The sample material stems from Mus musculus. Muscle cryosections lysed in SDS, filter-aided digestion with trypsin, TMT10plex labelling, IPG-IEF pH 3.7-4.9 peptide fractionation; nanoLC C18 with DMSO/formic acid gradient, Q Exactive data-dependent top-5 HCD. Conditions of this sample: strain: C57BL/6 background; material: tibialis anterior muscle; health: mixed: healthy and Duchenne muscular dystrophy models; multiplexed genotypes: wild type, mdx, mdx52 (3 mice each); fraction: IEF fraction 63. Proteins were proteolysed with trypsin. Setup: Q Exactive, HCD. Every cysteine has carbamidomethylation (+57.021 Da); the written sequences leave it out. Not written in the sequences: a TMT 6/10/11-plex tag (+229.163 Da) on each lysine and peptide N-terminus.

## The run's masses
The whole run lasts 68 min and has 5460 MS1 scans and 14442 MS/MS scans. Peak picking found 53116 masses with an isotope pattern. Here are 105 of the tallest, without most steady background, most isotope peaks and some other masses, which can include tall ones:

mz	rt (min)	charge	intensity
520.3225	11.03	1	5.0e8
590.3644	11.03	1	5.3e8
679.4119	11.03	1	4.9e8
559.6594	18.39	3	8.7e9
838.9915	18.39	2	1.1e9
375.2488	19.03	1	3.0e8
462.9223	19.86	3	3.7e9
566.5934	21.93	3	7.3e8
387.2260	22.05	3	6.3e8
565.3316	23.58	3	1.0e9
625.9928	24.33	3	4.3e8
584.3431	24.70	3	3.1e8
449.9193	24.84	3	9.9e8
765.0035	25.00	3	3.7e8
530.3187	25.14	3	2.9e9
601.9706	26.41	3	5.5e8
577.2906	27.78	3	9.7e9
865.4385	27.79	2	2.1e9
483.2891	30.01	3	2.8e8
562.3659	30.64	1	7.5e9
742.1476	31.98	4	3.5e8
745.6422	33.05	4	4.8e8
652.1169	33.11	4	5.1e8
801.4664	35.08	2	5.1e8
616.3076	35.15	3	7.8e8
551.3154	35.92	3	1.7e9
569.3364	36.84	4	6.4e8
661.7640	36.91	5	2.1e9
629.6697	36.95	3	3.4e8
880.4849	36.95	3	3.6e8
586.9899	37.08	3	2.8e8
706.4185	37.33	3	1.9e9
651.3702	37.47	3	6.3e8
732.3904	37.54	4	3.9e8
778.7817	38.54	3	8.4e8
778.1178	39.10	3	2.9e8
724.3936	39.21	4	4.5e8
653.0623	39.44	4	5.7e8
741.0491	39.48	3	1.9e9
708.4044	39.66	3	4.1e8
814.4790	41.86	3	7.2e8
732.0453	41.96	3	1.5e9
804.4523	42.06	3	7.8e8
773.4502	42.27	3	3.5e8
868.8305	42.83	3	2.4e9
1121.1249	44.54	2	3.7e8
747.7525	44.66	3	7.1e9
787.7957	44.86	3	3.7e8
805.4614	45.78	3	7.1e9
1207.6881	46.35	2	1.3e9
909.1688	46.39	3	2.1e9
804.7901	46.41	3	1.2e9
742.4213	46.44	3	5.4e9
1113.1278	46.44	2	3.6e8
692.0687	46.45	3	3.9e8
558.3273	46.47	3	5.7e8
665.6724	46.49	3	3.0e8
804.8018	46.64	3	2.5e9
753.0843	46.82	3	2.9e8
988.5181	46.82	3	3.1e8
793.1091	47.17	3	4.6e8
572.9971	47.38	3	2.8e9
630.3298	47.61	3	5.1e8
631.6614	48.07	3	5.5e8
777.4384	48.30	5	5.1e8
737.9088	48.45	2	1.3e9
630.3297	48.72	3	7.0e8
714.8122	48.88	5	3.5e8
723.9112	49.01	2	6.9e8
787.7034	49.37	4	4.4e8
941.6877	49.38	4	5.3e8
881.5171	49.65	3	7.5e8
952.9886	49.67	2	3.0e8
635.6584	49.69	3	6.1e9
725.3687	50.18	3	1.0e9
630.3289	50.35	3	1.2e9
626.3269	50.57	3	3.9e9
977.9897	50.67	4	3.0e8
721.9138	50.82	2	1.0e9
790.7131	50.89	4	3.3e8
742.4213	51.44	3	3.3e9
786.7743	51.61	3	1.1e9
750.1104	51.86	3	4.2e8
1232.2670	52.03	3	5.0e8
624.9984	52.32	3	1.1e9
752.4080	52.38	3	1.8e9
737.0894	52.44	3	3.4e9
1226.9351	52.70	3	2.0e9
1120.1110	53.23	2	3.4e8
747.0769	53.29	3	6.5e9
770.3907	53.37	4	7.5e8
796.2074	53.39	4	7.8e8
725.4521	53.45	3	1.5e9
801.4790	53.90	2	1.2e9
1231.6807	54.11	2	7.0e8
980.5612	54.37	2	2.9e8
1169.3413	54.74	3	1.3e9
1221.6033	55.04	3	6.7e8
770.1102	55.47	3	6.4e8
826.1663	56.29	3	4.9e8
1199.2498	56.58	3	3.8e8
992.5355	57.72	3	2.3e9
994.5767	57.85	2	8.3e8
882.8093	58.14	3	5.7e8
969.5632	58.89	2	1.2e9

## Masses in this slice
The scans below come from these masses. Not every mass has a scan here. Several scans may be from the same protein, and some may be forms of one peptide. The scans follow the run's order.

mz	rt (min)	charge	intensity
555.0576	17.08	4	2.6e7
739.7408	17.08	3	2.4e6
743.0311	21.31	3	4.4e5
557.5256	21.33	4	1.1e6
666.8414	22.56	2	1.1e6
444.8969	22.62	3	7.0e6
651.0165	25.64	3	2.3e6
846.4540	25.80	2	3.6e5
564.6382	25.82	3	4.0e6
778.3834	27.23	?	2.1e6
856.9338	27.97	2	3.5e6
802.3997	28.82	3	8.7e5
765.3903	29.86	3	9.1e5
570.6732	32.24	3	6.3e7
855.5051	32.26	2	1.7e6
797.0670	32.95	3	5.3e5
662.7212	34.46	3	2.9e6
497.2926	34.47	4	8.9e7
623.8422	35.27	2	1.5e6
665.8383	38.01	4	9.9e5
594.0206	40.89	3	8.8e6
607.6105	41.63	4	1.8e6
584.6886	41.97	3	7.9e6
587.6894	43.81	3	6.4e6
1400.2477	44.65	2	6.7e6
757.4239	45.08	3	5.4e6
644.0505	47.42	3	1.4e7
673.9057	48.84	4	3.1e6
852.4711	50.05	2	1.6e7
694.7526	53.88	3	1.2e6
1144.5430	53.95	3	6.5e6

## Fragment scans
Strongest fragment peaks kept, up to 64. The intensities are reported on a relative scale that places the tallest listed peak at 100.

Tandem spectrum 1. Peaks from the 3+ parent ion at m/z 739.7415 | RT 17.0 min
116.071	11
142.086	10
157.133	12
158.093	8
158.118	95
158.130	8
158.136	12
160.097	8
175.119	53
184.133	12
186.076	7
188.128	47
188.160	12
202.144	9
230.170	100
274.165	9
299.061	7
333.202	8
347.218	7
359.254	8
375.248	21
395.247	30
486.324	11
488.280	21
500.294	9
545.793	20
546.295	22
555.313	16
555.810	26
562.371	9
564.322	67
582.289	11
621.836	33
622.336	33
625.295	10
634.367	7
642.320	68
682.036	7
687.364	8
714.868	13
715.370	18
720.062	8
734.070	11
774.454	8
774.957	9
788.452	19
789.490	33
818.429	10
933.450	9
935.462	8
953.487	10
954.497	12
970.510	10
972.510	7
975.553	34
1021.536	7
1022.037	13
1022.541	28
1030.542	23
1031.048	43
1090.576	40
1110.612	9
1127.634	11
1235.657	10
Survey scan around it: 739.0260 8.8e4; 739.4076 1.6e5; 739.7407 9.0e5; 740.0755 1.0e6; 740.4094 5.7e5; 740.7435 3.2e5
Likeliest peptide: SKDADDQKPGPSER (fairly high)
Source protein: Scaffold attachment factor B1 (Safb, D3YXK2)
Fragment matches: 230.170 -> whole tag; 642.320 -> y6; 564.322 -> y8^2; 175.119 -> y1; 1090.576 -> b6; 975.553 -> b5; 789.490 -> b3; 622.336 -> y9^2 13C; 621.836 -> y9^2; 395.247 -> b3^2; 555.810 -> y8-NH3^2; 546.295 -> b6^2 13C; 488.280 -> b5^2; 545.793 -> b6^2; 788.452 -> b8^2; 715.370 -> y11^2 13C; 555.313 -> y8-H2O^2; 714.868 -> y11^2; 734.070 -> precursor-NH3^3; 486.324 -> internal QK; 1127.634 -> y8; 625.295 -> y6-NH3; 500.294 -> y7^2; 1110.612 -> y8-NH3; 158.093 -> y1-NH3

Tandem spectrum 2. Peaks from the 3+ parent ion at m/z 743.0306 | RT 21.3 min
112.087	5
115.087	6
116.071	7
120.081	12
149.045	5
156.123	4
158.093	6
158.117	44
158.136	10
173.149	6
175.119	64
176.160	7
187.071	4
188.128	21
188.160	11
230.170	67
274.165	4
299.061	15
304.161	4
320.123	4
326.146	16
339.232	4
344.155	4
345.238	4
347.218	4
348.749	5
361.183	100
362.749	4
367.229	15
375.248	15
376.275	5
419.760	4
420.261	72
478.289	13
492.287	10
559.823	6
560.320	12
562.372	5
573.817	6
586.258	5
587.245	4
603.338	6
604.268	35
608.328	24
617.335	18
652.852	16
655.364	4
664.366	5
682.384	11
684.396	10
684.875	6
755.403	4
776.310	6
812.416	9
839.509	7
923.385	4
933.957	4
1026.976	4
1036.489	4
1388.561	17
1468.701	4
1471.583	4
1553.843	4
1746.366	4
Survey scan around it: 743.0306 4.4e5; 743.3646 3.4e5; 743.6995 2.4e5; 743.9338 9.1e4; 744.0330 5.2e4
Likeliest peptide: HKDGSYSAFGDQN[Deamidated]GER (high)
Source protein: Murinoglobulin-1 (Mug1, P28665) (or a close relative)
Fragment matches: 361.183 -> y3; 420.261 -> b3^2; 230.170 -> whole tag; 175.119 -> y1; 604.268 -> y5; 608.328 -> b7-H2O^2; 617.335 -> b7^2; 1388.561 -> y13; 652.852 -> b8^2; 367.229 -> b1; 120.081 -> Imm-F; 492.287 -> b5^2; 812.416 -> b11^2; 839.509 -> b3; 158.093 -> y1-NH3; 573.817 -> b6^2; 776.310 -> y7; 586.258 -> y5-H2O; 112.087 -> Imm-R-NH3; 587.245 -> y5-NH3; 304.161 -> y2; 339.232 -> a1; 933.957 -> b13^2; 320.123 -> internal FGD; 362.749 -> b2^2; 187.071 -> internal GE; 923.385 -> y8; 1026.976 -> b15^2; 344.155 -> y3-NH3

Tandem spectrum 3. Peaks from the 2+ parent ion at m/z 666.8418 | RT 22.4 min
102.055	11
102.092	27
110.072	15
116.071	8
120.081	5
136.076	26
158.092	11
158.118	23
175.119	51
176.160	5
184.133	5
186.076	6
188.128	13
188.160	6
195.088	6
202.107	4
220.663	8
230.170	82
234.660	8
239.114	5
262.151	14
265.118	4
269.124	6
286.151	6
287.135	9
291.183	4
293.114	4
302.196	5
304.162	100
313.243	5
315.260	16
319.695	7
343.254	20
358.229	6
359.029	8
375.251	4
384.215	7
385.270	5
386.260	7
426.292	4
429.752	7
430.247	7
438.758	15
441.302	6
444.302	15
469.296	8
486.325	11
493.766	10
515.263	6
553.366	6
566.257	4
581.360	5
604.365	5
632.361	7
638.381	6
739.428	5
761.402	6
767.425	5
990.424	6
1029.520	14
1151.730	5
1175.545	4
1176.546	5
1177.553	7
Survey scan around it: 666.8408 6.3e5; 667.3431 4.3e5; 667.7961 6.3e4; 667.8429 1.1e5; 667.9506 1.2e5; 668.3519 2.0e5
Likeliest peptide: ITHGQ[Deamidated]FDER (high)
Source protein: Creatine kinase S-type, mitochondrial (Ckmt2, Q6P8J7)
Fragment matches: 304.162 -> y2; 230.170 -> whole tag; 175.119 -> y1; 343.254 -> b1; 315.260 -> a1; 110.072 -> Imm-H; 444.302 -> b2; 1029.520 -> b7; 102.055 -> Imm-E; 158.092 -> y1-NH3; 287.135 -> y2-NH3; 384.215 -> b5^2; 319.695 -> b4^2; 990.424 -> y8; 195.088 -> internal HG; 286.151 -> y2-H2O; 515.263 -> b7^2; 553.366 -> a3; 638.381 -> b4; 120.081 -> Imm-F; 239.114 -> internal TH; 581.360 -> b3; 767.425 -> b5; 739.428 -> a5; 426.292 -> b2-H2O; 566.257 -> y4

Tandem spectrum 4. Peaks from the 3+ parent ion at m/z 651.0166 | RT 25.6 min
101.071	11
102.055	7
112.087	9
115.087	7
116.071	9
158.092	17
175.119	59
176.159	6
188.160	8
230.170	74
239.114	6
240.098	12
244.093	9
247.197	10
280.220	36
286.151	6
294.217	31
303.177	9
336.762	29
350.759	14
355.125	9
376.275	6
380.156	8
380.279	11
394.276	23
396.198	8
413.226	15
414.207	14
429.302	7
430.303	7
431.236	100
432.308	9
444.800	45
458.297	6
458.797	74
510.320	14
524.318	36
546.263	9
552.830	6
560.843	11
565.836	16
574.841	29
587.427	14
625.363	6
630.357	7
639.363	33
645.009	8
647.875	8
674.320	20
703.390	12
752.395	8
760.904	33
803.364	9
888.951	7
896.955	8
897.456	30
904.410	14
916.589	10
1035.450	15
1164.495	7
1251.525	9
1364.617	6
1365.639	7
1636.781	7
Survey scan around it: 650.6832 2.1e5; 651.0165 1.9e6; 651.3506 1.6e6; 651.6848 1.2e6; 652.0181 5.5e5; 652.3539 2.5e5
Likeliest peptide: KLSEMTEQDQQR (high)
Source protein: Creatine kinase S-type, mitochondrial (Ckmt2, Q6P8J7)
Fragment matches: 431.236 -> y3; 230.170 -> whole tag; 458.797 -> b4^2; 175.119 -> y1; 524.318 -> b5^2; 639.363 -> b7^2; 760.904 -> b9^2; 294.217 -> b1^2; 574.841 -> b6^2; 394.276 -> b3^2; 674.320 -> y5; 158.092 -> y1-NH3; 565.836 -> b6-H2O^2; 413.226 -> y3-H2O; 1035.450 -> y8; 350.759 -> b2^2; 587.427 -> b1; 414.207 -> y3-NH3; 904.410 -> y7; 703.390 -> b8^2; 101.071 -> Imm-Q; 916.589 -> b4; 803.364 -> y6; 303.177 -> y2; 546.263 -> y4; 112.087 -> Imm-R-NH3; 1251.525 -> y10; 244.093 -> internal QD; 752.395 -> b9-NH3^2; 645.009 -> precursor-H2O^3; 102.055 -> Imm-E; 1164.495 -> y9; 630.357 -> b7-H2O^2; 1364.617 -> y11; 286.151 -> y2-NH3

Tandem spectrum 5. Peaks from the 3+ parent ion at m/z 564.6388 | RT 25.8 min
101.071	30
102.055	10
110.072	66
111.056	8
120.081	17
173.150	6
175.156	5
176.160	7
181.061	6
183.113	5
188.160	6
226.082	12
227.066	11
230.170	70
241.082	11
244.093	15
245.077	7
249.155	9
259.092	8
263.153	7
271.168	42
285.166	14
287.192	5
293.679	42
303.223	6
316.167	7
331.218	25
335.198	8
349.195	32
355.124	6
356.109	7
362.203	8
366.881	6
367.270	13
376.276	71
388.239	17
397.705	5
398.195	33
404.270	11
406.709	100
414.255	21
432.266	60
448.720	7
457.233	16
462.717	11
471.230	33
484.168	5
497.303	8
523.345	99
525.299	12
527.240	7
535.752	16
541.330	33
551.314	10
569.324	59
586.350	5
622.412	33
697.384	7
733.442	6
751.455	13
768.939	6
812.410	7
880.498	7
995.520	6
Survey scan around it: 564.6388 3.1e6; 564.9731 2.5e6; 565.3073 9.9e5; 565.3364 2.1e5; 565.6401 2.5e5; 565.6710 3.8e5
Likeliest peptide: TTHQDEEVFK (high)
Source protein: Ubiquitin conjugation factor E4 B (Ube4b, Q9ES00)
Fragment matches: 406.709 -> b5^2; 523.345 -> y2; 376.276 -> y1; 230.170 -> whole tag; 110.072 -> Imm-H; 432.266 -> b2; 569.324 -> b3; 398.195 -> b5-NH3^2; 622.412 -> y3; 471.230 -> b6^2; 541.330 -> a3; 349.195 -> b4^2; 101.071 -> Imm-Q; 331.218 -> b1; 414.255 -> b2-H2O; 120.081 -> Imm-F; 535.752 -> b7^2; 244.093 -> internal QD; 285.166 -> b3^2; 751.455 -> y4; 227.066 -> internal DE-H2O; 241.082 -> internal EE-H2O; 462.717 -> b6-NH3^2; 404.270 -> a2; 551.314 -> b3-H2O; 102.055 -> Imm-E; 259.092 -> internal EE; 880.498 -> y5; 812.410 -> b5; 527.240 -> b7-NH3^2; 245.077 -> internal DE; 697.384 -> b4; 733.442 -> y4-H2O; 303.223 -> a1; 995.520 -> y6; 397.705 -> b5-H2O^2

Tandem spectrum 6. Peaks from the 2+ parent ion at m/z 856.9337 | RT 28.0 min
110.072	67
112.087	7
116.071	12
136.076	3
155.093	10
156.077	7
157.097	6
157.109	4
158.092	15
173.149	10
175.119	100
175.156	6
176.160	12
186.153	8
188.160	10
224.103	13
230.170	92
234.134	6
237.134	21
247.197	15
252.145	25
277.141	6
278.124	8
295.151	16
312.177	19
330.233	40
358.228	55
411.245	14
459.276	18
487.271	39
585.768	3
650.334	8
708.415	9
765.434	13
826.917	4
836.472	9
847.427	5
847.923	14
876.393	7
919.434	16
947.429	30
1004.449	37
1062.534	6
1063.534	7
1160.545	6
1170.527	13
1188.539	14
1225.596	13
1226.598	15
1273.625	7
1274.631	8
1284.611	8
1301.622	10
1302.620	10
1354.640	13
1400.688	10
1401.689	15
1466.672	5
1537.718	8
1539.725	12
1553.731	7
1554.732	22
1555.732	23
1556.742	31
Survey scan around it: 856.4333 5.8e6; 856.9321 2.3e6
Likeliest peptide: QTSDGHWLM[Oxidation]VHR as its M+1 isotope (very low) / QTSDGHW[Oxidation]LMVHR as its M+1 isotope (very low)
Source protein: Copine-3 (Cpne3, Q8BT60), if the peptide is right
Fragment matches (best match): 175.119 -> y1; 230.170 -> whole tag; 110.072 -> Imm-H; 358.228 -> b1; 330.233 -> a1; 312.177 -> y2; 459.276 -> b2; 295.151 -> y2-NH3; 158.092 -> y1-NH3; 1401.689 -> b10 13C; 411.245 -> y3; 847.923 -> precursor-NH3^2; 1354.640 -> y11; 1302.620 -> b9 13C; 1301.622 -> b9; 1400.688 -> b10; 1274.631 -> a9 13C; 1537.718 -> b11; 1273.625 -> a9; 112.087 -> Imm-R-NH3; 847.427 -> precursor-H2O^2; 157.109 -> y1-H2O

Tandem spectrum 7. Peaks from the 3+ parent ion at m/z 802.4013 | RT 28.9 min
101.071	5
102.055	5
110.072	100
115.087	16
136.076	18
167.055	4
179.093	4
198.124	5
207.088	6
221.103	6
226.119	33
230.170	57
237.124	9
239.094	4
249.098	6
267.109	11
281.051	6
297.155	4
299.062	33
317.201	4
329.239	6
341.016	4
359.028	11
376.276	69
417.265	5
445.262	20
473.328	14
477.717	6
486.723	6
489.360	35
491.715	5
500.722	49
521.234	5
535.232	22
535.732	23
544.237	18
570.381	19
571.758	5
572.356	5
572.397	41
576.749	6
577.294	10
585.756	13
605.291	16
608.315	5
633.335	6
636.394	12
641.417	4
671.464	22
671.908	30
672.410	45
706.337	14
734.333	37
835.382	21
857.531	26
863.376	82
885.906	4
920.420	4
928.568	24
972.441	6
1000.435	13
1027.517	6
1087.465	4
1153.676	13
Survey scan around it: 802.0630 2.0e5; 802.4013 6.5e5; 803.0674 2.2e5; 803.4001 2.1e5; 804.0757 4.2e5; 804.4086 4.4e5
Likeliest peptide: SGACEEHSTPQAGEVM[Oxidation]LK (high)
Source protein: Copper-transporting ATPase 1 (Atp7a, Q64430)
Fragment matches: 110.072 -> Imm-H; 863.376 -> b6; 376.276 -> y1; 230.170 -> whole tag; 500.722 -> b7^2; 572.397 -> y3-CH4SO; 734.333 -> b5; 489.360 -> y2; 226.119 -> internal PQ; 857.531 -> y6-CH4SO; 928.568 -> y7-CH4SO; 535.732 -> b8-H2O^2 13C; 671.464 -> y4-CH4SO; 535.232 -> b8-H2O^2; 835.382 -> a6; 445.262 -> b3; 544.237 -> b8^2; 605.291 -> b4; 706.337 -> a5; 1153.676 -> y9-CH4SO; 1000.435 -> b7; 585.756 -> b9-H2O^2; 636.394 -> y3; 267.109 -> internal EH; 577.294 -> a4; 249.098 -> internal EH-H2O; 972.441 -> a7; 198.124 -> internal PQ-CO; 417.265 -> a3; 491.715 -> b7-H2O^2; 101.071 -> Imm-Q; 102.055 -> Imm-E; 317.201 -> b1; 297.155 -> internal PQA; 1087.465 -> b8

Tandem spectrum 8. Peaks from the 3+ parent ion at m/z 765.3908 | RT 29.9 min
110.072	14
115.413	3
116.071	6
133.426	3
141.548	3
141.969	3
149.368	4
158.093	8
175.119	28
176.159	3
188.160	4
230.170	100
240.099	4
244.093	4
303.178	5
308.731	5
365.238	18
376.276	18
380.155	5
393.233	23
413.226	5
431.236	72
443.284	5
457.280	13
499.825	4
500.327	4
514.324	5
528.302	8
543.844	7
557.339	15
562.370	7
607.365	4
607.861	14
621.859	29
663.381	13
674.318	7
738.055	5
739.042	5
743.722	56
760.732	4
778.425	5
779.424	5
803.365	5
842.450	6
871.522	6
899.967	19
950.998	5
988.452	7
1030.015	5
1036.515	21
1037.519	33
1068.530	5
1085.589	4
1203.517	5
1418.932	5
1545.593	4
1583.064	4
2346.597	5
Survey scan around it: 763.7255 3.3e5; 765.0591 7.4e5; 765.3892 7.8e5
Likeliest peptide: YYKLSEM[Oxidation]TEQDQQR as its M+1 isotope (high)
Source protein: Creatine kinase S-type, mitochondrial (Ckmt2, Q6P8J7)
Fragment matches: 230.170 -> whole tag; 431.236 -> y3; 743.722 -> precursor-CH4SO^3; 621.859 -> b6^2; 175.119 -> y1; 393.233 -> b1; 365.238 -> a1; 557.339 -> b5^2; 457.280 -> b3^2; 528.302 -> a2; 158.093 -> y1-NH3; 674.318 -> y5; 1203.517 -> y10-CH4SO; 303.178 -> y2; 803.365 -> y6; 413.226 -> y3-H2O

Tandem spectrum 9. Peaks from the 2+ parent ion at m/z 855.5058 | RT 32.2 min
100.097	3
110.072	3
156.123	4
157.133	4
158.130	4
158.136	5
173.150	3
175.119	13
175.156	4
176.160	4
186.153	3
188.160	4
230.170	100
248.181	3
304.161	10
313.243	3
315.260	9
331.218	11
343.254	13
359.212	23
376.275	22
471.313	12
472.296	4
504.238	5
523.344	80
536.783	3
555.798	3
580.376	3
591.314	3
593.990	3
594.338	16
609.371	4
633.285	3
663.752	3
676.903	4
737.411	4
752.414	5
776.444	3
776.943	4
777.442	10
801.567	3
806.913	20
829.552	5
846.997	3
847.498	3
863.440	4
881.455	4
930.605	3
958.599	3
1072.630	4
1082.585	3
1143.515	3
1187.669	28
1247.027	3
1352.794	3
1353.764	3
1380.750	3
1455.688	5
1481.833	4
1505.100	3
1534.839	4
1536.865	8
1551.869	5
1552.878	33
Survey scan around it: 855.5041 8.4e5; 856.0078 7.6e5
Likeliest peptide: EIKENDFK (high)
Source protein: Asporin (Aspn, Q99MQ4)
Fragment matches: 230.170 -> whole tag; 523.344 -> y2; 1187.669 -> b6; 359.212 -> b1; 376.275 -> y1; 594.338 -> b6^2; 331.218 -> a1; 829.552 -> b3; 752.414 -> y4; 472.296 -> b2; 881.455 -> y5; 1072.630 -> b5; 863.440 -> y5-H2O; 847.498 -> precursor-NH3^2 13C; 958.599 -> b4; 846.997 -> precursor-NH3^2; 930.605 -> a4; 801.567 -> a3

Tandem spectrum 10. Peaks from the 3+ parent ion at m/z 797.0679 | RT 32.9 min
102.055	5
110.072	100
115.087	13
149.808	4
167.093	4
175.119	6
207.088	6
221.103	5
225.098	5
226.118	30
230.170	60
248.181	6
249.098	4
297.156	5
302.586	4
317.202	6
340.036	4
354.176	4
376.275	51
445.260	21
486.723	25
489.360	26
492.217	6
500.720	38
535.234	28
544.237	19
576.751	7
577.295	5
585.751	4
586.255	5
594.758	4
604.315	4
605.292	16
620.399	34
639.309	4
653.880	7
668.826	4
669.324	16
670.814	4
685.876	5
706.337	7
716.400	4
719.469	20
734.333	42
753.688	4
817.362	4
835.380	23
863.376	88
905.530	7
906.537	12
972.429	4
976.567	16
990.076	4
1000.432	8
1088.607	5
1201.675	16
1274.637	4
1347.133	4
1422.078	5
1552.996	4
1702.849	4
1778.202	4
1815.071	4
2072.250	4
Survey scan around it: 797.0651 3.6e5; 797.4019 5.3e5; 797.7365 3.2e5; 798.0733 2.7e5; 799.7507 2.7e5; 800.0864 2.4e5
Against scan 7, this peptide measures about 16.00 Da lighter. Shared peaks include that scan's b4, b5, b6, b7, b7^2, b8^2, y1 and y2. Moved by the same mass: scan 7's y3 to 620.399.
Likeliest peptide: SGACEEHSTPQAGEVMLK (high)
Source protein: Copper-transporting ATPase 1 (Atp7a, Q64430)
Fragment matches: 110.072 -> Imm-H; 863.376 -> b6; 230.170 -> whole tag; 376.275 -> y1; 734.333 -> b5; 500.720 -> b7^2; 620.399 -> y3; 226.118 -> internal PQ; 535.234 -> b8-H2O^2; 489.360 -> y2; 835.380 -> a6; 445.260 -> b3; 719.469 -> y4; 544.237 -> b8^2; 1201.675 -> y9; 976.567 -> y7; 605.292 -> b4; 1000.432 -> b7; 706.337 -> a5; 905.530 -> y6; 317.202 -> b1; 207.088 -> internal HS-H2O; 297.156 -> internal PQA; 225.098 -> internal HS; 586.255 -> b9-H2O^2 13C; 102.055 -> Imm-E; 577.295 -> a4; 594.758 -> b9^2; 585.751 -> b9-H2O^2; 354.176 -> internal PQAG

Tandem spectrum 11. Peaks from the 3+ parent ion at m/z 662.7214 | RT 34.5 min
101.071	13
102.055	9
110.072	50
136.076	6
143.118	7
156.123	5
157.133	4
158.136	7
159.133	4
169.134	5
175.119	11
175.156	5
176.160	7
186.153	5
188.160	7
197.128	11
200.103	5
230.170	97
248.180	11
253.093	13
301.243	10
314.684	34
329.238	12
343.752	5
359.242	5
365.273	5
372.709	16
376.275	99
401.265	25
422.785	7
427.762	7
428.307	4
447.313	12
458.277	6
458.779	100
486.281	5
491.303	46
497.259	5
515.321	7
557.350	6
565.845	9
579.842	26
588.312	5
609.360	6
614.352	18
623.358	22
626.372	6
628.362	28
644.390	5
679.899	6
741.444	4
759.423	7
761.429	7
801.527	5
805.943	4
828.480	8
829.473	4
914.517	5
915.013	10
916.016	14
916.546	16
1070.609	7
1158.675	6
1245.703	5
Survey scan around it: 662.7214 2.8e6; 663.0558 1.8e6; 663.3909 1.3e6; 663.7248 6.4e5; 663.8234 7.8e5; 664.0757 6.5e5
Likeliest peptide: VKDDIESLHDK (high)
Source protein: Cytoplasmic dynein 1 heavy chain 1 (Dync1h1, Q9JHU4)
Fragment matches: 458.779 -> b4^2; 376.275 -> y1; 230.170 -> whole tag; 110.072 -> Imm-H; 491.303 -> y2; 314.684 -> y3^2; 628.362 -> y3; 579.842 -> b6^2; 401.265 -> b3^2; 623.358 -> b7^2; 614.352 -> b7-H2O^2; 916.546 -> b4; 253.093 -> internal HD; 329.238 -> b1; 301.243 -> a1; 102.055 -> Imm-E; 828.480 -> y5; 515.321 -> b5^2; 1070.609 -> y7; 679.899 -> b8^2; 1158.675 -> b6; 801.527 -> b3; 343.752 -> b2^2; 1245.703 -> b7; 805.943 -> b10^2; 741.444 -> y4

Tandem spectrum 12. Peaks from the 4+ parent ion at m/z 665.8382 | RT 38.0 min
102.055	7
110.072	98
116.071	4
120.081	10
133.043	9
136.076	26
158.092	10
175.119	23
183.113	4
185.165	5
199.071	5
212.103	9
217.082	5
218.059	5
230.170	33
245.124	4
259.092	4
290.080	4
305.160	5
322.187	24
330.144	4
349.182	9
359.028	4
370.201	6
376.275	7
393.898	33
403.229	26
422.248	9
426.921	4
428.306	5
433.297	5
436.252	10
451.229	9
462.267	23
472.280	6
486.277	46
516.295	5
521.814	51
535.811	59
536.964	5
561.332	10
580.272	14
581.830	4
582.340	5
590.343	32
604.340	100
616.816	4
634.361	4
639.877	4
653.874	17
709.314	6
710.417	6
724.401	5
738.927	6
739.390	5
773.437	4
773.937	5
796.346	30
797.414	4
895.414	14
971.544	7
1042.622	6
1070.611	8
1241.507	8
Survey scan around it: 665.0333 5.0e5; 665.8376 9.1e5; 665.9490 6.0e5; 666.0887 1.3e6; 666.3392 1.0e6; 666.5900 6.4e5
Likeliest peptide: SALRGEQVHVLGCEVSEEEFR (high)
Source protein: Elongator complex protein 5 (Elp5, Q99L85)
Fragment matches: 604.340 -> b9^2; 110.072 -> Imm-H; 535.811 -> b8^2; 486.277 -> b7^2; 230.170 -> whole tag; 796.346 -> y6; 403.229 -> b9^3; 322.187 -> y2; 175.119 -> y1; 653.874 -> b10^2; 895.414 -> y7; 580.272 -> y4; 158.092 -> y1-NH3; 436.252 -> b10^3; 120.081 -> Imm-F; 451.229 -> y3; 422.248 -> b6^2; 133.043 -> Imm-C(cam); 1070.611 -> b8; 1241.507 -> y10; 971.544 -> b7; 102.055 -> Imm-E; 738.927 -> b12^2; 1042.622 -> a8; 709.314 -> y5; 710.417 -> b11^2; 217.082 -> internal SE; 305.160 -> y2-NH3; 218.059 -> internal GC; 199.071 -> internal SE-H2O; 290.080 -> internal CE; 259.092 -> internal EE

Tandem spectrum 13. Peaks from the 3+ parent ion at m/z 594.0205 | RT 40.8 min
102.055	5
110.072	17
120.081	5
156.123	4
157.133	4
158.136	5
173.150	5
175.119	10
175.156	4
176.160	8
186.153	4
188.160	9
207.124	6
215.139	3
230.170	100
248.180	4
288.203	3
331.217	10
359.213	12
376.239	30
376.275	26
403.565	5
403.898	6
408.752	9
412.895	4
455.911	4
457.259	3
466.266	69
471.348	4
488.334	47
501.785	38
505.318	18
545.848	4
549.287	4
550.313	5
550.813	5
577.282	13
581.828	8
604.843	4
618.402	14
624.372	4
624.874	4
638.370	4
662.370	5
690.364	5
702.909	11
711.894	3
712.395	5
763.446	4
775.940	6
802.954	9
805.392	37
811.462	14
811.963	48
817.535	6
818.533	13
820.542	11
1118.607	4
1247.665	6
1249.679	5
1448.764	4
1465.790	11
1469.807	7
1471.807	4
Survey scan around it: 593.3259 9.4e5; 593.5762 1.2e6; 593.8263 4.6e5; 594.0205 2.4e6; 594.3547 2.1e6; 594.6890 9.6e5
Likeliest peptide: EW[Dioxidation]LDKIEK (fairly high)
Source protein: Spectrin beta chain, non-erythrocytic 1 (Sptbn1, Q62261)
Fragment matches: 230.170 -> whole tag; 488.334 -> y4^2; 805.392 -> b4; 376.275 -> y1; 505.318 -> y2; 618.402 -> y3; 577.282 -> b2; 359.213 -> b1; 702.909 -> y7-NH3^2; 331.217 -> a1; 581.828 -> b5^2; 690.364 -> b3; 102.055 -> Imm-E; 662.370 -> a3; 638.370 -> b6^2; 545.848 -> y5^2; 549.287 -> a2

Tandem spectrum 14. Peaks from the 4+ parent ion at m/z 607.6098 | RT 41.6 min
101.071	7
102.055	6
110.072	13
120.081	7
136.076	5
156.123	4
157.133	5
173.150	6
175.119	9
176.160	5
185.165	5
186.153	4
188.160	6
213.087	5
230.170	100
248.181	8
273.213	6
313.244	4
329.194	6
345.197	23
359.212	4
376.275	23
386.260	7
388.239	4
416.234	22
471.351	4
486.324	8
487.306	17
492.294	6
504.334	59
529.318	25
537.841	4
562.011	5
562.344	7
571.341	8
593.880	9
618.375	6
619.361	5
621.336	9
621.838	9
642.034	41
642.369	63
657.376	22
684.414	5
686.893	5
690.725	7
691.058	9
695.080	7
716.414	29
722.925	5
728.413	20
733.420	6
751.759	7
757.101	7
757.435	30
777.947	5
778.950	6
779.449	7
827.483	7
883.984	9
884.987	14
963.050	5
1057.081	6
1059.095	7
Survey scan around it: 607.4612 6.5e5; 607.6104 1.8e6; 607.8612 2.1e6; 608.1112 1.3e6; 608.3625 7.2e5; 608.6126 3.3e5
Likeliest peptide: DALQAVREELKPDQK (high)
Source protein: Signal recognition particle subunit SRP68 (Srp68, Q8BMA6)
Fragment matches: 230.170 -> whole tag; 642.369 -> b13^3 13C; 504.334 -> y2; 642.034 -> b13^3; 716.414 -> y4; 529.318 -> b3; 345.197 -> b1; 376.275 -> y1; 657.376 -> b4; 416.234 -> b2; 728.413 -> b5; 487.306 -> y2-NH3; 593.880 -> y6^2; 621.838 -> b9^2 13C; 621.336 -> b9^2; 571.341 -> b11^3; 486.324 -> y2-H2O; 695.080 -> y14^3; 827.483 -> b6; 101.071 -> Imm-Q; 492.294 -> b7^2; 102.055 -> Imm-E; 722.925 -> y8^2; 619.361 -> y3; 213.087 -> internal PD; 388.239 -> a2; 471.351 -> internal LK

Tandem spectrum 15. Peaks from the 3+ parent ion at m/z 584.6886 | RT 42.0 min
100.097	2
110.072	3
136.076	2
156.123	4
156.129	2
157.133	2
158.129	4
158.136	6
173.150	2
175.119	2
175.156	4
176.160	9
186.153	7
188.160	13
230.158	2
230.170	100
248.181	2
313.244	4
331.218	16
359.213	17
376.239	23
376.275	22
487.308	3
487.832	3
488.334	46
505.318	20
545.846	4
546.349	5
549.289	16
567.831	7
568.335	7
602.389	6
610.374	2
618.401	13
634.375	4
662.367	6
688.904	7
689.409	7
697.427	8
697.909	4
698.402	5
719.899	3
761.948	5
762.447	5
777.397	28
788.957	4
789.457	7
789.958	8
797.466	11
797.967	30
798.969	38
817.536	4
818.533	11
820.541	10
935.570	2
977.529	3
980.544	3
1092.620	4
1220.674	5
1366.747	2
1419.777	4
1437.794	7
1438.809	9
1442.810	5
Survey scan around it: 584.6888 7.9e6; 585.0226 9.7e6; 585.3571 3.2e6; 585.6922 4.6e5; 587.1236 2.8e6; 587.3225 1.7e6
Relative to scan 13, the neutral mass is about 28.00 Da lighter. Recurring here: that scan's b1, y1, y2, y3, y4^2 and y5^2. Moved by the same mass, divided by the ion's charge: scan 13's b2 to 549.289, b3 to 662.367, b4 to 777.397, b5^2 to 567.831.
Likeliest peptide: EW[Trp->Kynurenin]LDKIEK (fairly high)
Source protein: Spectrin beta chain, non-erythrocytic 1 (Sptbn1, Q62261)
Fragment matches: 230.170 -> whole tag; 488.334 -> y4^2; 777.397 -> b4; 376.275 -> y1; 505.318 -> y2; 359.213 -> b1; 331.218 -> a1; 549.289 -> b2; 618.401 -> y3; 697.427 -> y7^2; 568.335 -> b5^2 13C; 567.831 -> b5^2; 602.389 -> y6^2; 662.367 -> b3; 546.349 -> y5^2 13C; 634.375 -> a3; 545.846 -> y5^2; 487.308 -> y2-H2O

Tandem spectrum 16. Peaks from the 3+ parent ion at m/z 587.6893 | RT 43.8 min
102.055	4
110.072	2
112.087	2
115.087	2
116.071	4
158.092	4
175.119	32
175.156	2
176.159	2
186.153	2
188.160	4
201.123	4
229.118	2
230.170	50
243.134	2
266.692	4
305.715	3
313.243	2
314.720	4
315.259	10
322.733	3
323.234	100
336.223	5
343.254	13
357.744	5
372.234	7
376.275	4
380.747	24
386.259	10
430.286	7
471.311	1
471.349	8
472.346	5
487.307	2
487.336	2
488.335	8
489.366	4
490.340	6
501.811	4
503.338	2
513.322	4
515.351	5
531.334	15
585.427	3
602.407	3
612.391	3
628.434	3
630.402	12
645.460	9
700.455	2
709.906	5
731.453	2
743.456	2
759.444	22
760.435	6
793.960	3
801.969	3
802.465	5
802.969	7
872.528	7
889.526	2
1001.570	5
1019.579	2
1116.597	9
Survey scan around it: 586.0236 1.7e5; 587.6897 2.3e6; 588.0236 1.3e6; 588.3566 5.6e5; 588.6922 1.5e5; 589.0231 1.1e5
Likeliest peptide: ISTVELEDLKR (high)
Source protein: Asporin (Aspn, Q99MQ4)
Fragment matches: 323.234 -> y3^2; 230.170 -> whole tag; 175.119 -> y1; 380.747 -> y4^2; 759.444 -> b5; 531.334 -> b3; 343.254 -> b1; 630.402 -> b4; 315.259 -> a1; 1116.597 -> b8; 645.460 -> y3; 471.349 -> internal LK; 872.528 -> b6; 430.286 -> b2; 372.234 -> y4-NH3^2; 1001.570 -> b7; 709.906 -> y10^2; 515.351 -> y2-NH3; 501.811 -> y6^2; 102.055 -> Imm-E; 513.322 -> b3-H2O; 158.092 -> y1-NH3; 314.720 -> y3-NH3^2; 201.123 -> internal TV; 266.692 -> y2^2; 612.391 -> b4-H2O; 602.407 -> a4; 628.434 -> y3-NH3; 731.453 -> a5; 112.087 -> Imm-R-NH3; 743.456 -> y4-NH3; 243.134 -> internal EL; 503.338 -> a3; 229.118 -> internal VE; 889.526 -> y5

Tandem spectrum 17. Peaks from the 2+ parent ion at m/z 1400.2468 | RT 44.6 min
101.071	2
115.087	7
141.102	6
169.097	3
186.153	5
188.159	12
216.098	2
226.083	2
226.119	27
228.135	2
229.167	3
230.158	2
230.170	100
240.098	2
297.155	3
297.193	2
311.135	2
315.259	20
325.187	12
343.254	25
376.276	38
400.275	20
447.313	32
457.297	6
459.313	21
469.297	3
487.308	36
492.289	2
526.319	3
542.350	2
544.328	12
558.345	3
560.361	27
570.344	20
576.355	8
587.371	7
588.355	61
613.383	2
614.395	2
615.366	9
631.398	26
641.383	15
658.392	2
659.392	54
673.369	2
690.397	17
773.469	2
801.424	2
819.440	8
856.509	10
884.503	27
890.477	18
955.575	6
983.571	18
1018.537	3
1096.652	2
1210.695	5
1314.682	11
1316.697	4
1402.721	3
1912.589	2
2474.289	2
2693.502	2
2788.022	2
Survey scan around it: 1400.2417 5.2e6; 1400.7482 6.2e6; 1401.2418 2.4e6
Likeliest peptide: LGSTAPQVLNTSSPAQQAENEAK (high)
Source protein: NSFL1 cofactor p47 (Nsfl1c, Q9CZ44)
Fragment matches: 230.170 -> whole tag; 588.355 -> b4; 659.392 -> b5; 376.276 -> y1; 487.308 -> b3; 447.313 -> y2; 226.119 -> internal PQ; 884.503 -> b7; 560.361 -> a4; 631.398 -> a5; 343.254 -> b1; 459.313 -> a3; 570.344 -> b4-H2O; 315.259 -> a1; 400.275 -> b2; 890.477 -> y6; 983.571 -> b8; 690.397 -> y4; 641.383 -> b5-H2O; 325.187 -> internal PQV; 1314.682 -> y10; 856.509 -> a7; 819.440 -> y5; 576.355 -> y3; 141.102 -> internal AP-CO; 955.575 -> a8; 1210.695 -> b10; 1018.537 -> y7; 469.297 -> b3-H2O; 558.345 -> y3-H2O; 297.155 -> internal APQ; 169.097 -> internal AP; 673.369 -> y4-NH3; 1096.652 -> b9; 801.424 -> y5-H2O; 101.071 -> Imm-Q; 216.098 -> internal NT; 228.135 -> internal QV

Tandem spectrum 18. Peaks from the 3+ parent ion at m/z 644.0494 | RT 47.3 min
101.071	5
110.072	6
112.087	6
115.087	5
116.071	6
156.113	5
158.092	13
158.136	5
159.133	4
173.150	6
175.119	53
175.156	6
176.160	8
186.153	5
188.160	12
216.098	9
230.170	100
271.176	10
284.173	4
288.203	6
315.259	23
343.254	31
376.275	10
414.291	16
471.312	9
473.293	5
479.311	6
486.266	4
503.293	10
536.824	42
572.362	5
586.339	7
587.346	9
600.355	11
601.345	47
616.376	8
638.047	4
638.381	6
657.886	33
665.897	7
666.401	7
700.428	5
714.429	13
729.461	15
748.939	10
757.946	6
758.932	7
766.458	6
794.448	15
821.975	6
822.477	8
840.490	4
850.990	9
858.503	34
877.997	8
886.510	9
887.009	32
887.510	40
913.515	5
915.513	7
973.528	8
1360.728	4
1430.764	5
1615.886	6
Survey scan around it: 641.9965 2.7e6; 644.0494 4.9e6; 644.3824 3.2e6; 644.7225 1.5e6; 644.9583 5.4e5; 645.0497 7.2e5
Likeliest peptide: LAGEKDELLSQIR (high)
Source protein: Leucine-rich repeat flightless-interacting protein 2 (Lrrfip2, A0A668KLE1)
Fragment matches: 230.170 -> whole tag; 175.119 -> y1; 601.345 -> b7^2; 536.824 -> b6^2; 858.503 -> y7; 657.886 -> b8^2; 343.254 -> b1; 315.259 -> a1; 414.291 -> b2; 794.448 -> y12^2; 729.461 -> y6; 158.092 -> y1-NH3; 714.429 -> b9^2; 600.355 -> b4; 503.293 -> y4; 748.939 -> b10-H2O^2; 271.176 -> y2-NH3; 471.312 -> b3; 216.098 -> internal SQ; 616.376 -> y5; 973.528 -> y8; 822.477 -> b11^2 13C; 758.932 -> y11^2; 666.401 -> y9^2 13C; 665.897 -> y9^2; 112.087 -> Imm-R-NH3; 479.311 -> b5^2; 757.946 -> b10^2; 288.203 -> y2; 821.975 -> b11^2; 638.381 -> precursor-H2O^3 13C; 572.362 -> a4; 101.071 -> Imm-Q; 473.293 -> internal KD; 840.490 -> y7-H2O; 486.266 -> y4-NH3; 638.047 -> precursor-H2O^3

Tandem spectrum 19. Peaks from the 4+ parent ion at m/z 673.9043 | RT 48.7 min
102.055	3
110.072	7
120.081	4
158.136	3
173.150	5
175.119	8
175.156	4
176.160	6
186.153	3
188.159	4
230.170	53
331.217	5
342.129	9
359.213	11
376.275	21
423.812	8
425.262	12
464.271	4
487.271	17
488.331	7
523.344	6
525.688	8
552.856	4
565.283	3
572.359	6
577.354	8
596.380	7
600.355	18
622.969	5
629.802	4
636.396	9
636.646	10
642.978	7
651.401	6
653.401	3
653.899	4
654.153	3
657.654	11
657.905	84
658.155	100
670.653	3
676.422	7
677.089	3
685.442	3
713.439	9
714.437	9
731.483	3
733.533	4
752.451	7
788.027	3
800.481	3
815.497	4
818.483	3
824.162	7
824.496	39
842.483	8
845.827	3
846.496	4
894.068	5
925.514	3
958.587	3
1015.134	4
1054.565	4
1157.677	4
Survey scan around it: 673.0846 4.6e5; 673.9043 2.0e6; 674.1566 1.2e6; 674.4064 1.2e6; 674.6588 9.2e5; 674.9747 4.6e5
Likeliest peptide: EQIIEM[Oxidation]ELKEEIKK (high)
Source protein: Stalled ribosome sensor GCN1 (Gcn1, E9PVA8)
Fragment matches: 658.155 -> precursor-CH4SO^4 13C; 657.905 -> precursor-CH4SO^4; 230.170 -> whole tag; 376.275 -> y1; 600.355 -> b3; 487.271 -> b2; 359.213 -> b1; 713.439 -> b4; 423.812 -> y3^2; 842.483 -> b5; 525.688 -> y7^3; 488.331 -> y4^2; 572.359 -> a3; 331.217 -> a1; 552.856 -> y5^2; 1054.565 -> b7-CH4SO; 733.533 -> y2; 731.483 -> y6^2; 685.442 -> a4; 925.514 -> b6-CH4SO; 788.027 -> y7^2; 102.055 -> Imm-E

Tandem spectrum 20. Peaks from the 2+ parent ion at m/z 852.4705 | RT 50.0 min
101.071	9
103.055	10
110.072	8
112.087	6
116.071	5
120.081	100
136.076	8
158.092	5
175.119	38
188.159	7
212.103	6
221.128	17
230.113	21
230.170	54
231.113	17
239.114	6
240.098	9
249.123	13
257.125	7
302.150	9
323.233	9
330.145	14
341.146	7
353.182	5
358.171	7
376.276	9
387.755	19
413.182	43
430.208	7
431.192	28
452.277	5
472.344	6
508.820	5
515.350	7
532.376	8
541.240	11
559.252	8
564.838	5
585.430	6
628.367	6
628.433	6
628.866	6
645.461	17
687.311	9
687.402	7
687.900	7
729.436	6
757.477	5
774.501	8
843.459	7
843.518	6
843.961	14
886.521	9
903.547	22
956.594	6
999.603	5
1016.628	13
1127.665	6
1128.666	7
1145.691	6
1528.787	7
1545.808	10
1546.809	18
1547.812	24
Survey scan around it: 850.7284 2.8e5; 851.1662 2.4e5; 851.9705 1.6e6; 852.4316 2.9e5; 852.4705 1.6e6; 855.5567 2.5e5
Likeliest peptide: unassigned

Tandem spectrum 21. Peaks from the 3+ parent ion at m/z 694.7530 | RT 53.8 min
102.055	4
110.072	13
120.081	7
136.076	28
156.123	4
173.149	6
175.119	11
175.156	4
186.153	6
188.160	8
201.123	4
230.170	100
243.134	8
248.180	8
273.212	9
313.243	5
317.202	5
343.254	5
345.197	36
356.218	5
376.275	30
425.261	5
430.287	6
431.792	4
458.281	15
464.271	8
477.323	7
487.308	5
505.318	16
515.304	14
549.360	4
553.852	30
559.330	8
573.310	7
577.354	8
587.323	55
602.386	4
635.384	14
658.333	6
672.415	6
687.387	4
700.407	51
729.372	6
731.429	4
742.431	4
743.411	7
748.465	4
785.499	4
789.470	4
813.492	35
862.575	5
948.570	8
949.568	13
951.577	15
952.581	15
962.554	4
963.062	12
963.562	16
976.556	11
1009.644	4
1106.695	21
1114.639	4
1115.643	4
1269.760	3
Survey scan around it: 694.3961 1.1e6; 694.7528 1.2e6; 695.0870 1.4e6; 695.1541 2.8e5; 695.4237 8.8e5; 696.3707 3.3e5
Likeliest peptide: DLELLYPFKEK (high)
Source protein: Epoxide hydrolase 1 (Ephx1, Q9D379)
Fragment matches: 230.170 -> whole tag; 587.323 -> b3; 700.407 -> b4; 345.197 -> b1; 813.492 -> b5; 553.852 -> y5^2; 376.275 -> y1; 136.076 -> Imm-Y; 1106.695 -> y5; 505.318 -> y2; 458.281 -> b2; 635.384 -> y6^2; 976.556 -> b6; 243.134 -> internal LE; 559.330 -> a3; 120.081 -> Imm-F; 672.415 -> a4; 430.287 -> a2; 356.218 -> internal LEL; 487.308 -> y2-H2O; 317.202 -> a1; 862.575 -> y3; 731.429 -> internal PFKE; 748.465 -> y8^2; 431.792 -> y3^2; 785.499 -> a5; 102.055 -> Imm-E; 789.470 -> b9^2; 1009.644 -> y4; 602.386 -> internal PFK; 1269.760 -> y6

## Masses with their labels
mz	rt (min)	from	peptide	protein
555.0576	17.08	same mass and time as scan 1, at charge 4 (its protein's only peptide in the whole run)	SKDADDQKPGPSER	Safb (rests on one peptide)
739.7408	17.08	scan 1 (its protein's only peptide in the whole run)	SKDADDQKPGPSER	Safb (rests on one peptide)
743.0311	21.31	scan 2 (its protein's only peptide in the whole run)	HKDGSYSAFGDQN[Deamidated]GER	Mug1 (or a close relative) (rests on one peptide)
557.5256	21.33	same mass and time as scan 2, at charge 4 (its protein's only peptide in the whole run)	HKDGSYSAFGDQN[Deamidated]GER	Mug1 (or a close relative) (rests on one peptide)
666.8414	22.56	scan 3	ITHGQ[Deamidated]FDER	Ckmt2
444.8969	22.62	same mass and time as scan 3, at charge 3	ITHGQ[Deamidated]FDER	Ckmt2
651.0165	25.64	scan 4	KLSEMTEQDQQR	Ckmt2
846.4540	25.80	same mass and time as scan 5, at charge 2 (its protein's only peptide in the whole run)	TTHQDEEVFK	Ube4b (rests on one peptide)
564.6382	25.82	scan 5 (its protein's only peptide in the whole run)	TTHQDEEVFK	Ube4b (rests on one peptide)
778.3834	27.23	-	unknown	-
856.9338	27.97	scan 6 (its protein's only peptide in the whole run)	QTSDGHWLM[Oxidation]VHR as its M+1 isotope (only a guess)	Cpne3, if the peptide is right (rests on one peptide)
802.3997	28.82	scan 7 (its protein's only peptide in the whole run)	SGACEEHSTPQAGEVM[Oxidation]LK	Atp7a (rests on one peptide)
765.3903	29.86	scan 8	YYKLSEM[Oxidation]TEQDQQR as its M+1 isotope	Ckmt2
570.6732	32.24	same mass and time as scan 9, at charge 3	EIKENDFK	Aspn
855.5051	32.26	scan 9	EIKENDFK	Aspn
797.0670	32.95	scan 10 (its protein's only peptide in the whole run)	SGACEEHSTPQAGEVMLK	Atp7a (rests on one peptide)
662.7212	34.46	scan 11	VKDDIESLHDK	Dync1h1
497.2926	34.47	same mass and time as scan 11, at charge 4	VKDDIESLHDK	Dync1h1
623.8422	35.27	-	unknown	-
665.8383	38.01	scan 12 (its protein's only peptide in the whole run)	SALRGEQVHVLGCEVSEEEFR	Elp5 (rests on one peptide)
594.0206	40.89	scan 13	EW[Dioxidation]LDKIEK	Sptbn1
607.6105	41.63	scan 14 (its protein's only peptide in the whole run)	DALQAVREELKPDQK	Srp68 (rests on one peptide)
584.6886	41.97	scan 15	EW[Trp->Kynurenin]LDKIEK	Sptbn1
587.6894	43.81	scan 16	ISTVELEDLKR	Aspn
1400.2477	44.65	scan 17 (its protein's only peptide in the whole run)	LGSTAPQVLNTSSPAQQAENEAK	Nsfl1c (rests on one peptide)
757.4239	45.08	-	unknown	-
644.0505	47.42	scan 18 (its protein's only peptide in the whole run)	LAGEKDELLSQIR	Lrrfip2 (rests on one peptide)
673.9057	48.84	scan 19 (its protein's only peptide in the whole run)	EQIIEM[Oxidation]ELKEEIKK	Gcn1 (rests on one peptide)
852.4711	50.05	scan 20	unknown	-
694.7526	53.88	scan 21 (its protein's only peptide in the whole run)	DLELLYPFKEK	Ephx1 (rests on one peptide)
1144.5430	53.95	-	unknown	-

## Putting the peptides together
- Scans 3, 4 and 8: 3 peptides of Creatine kinase S-type, mitochondrial (Ckmt2, Q6P8J7). These scans cover residues 150-158 and 207-220 of its 419 residues.
- Scans 9 and 16: 2 peptides of Asporin (Aspn, Q99MQ4). These scans cover residues 109-116 and 246-256 of its 373 residues.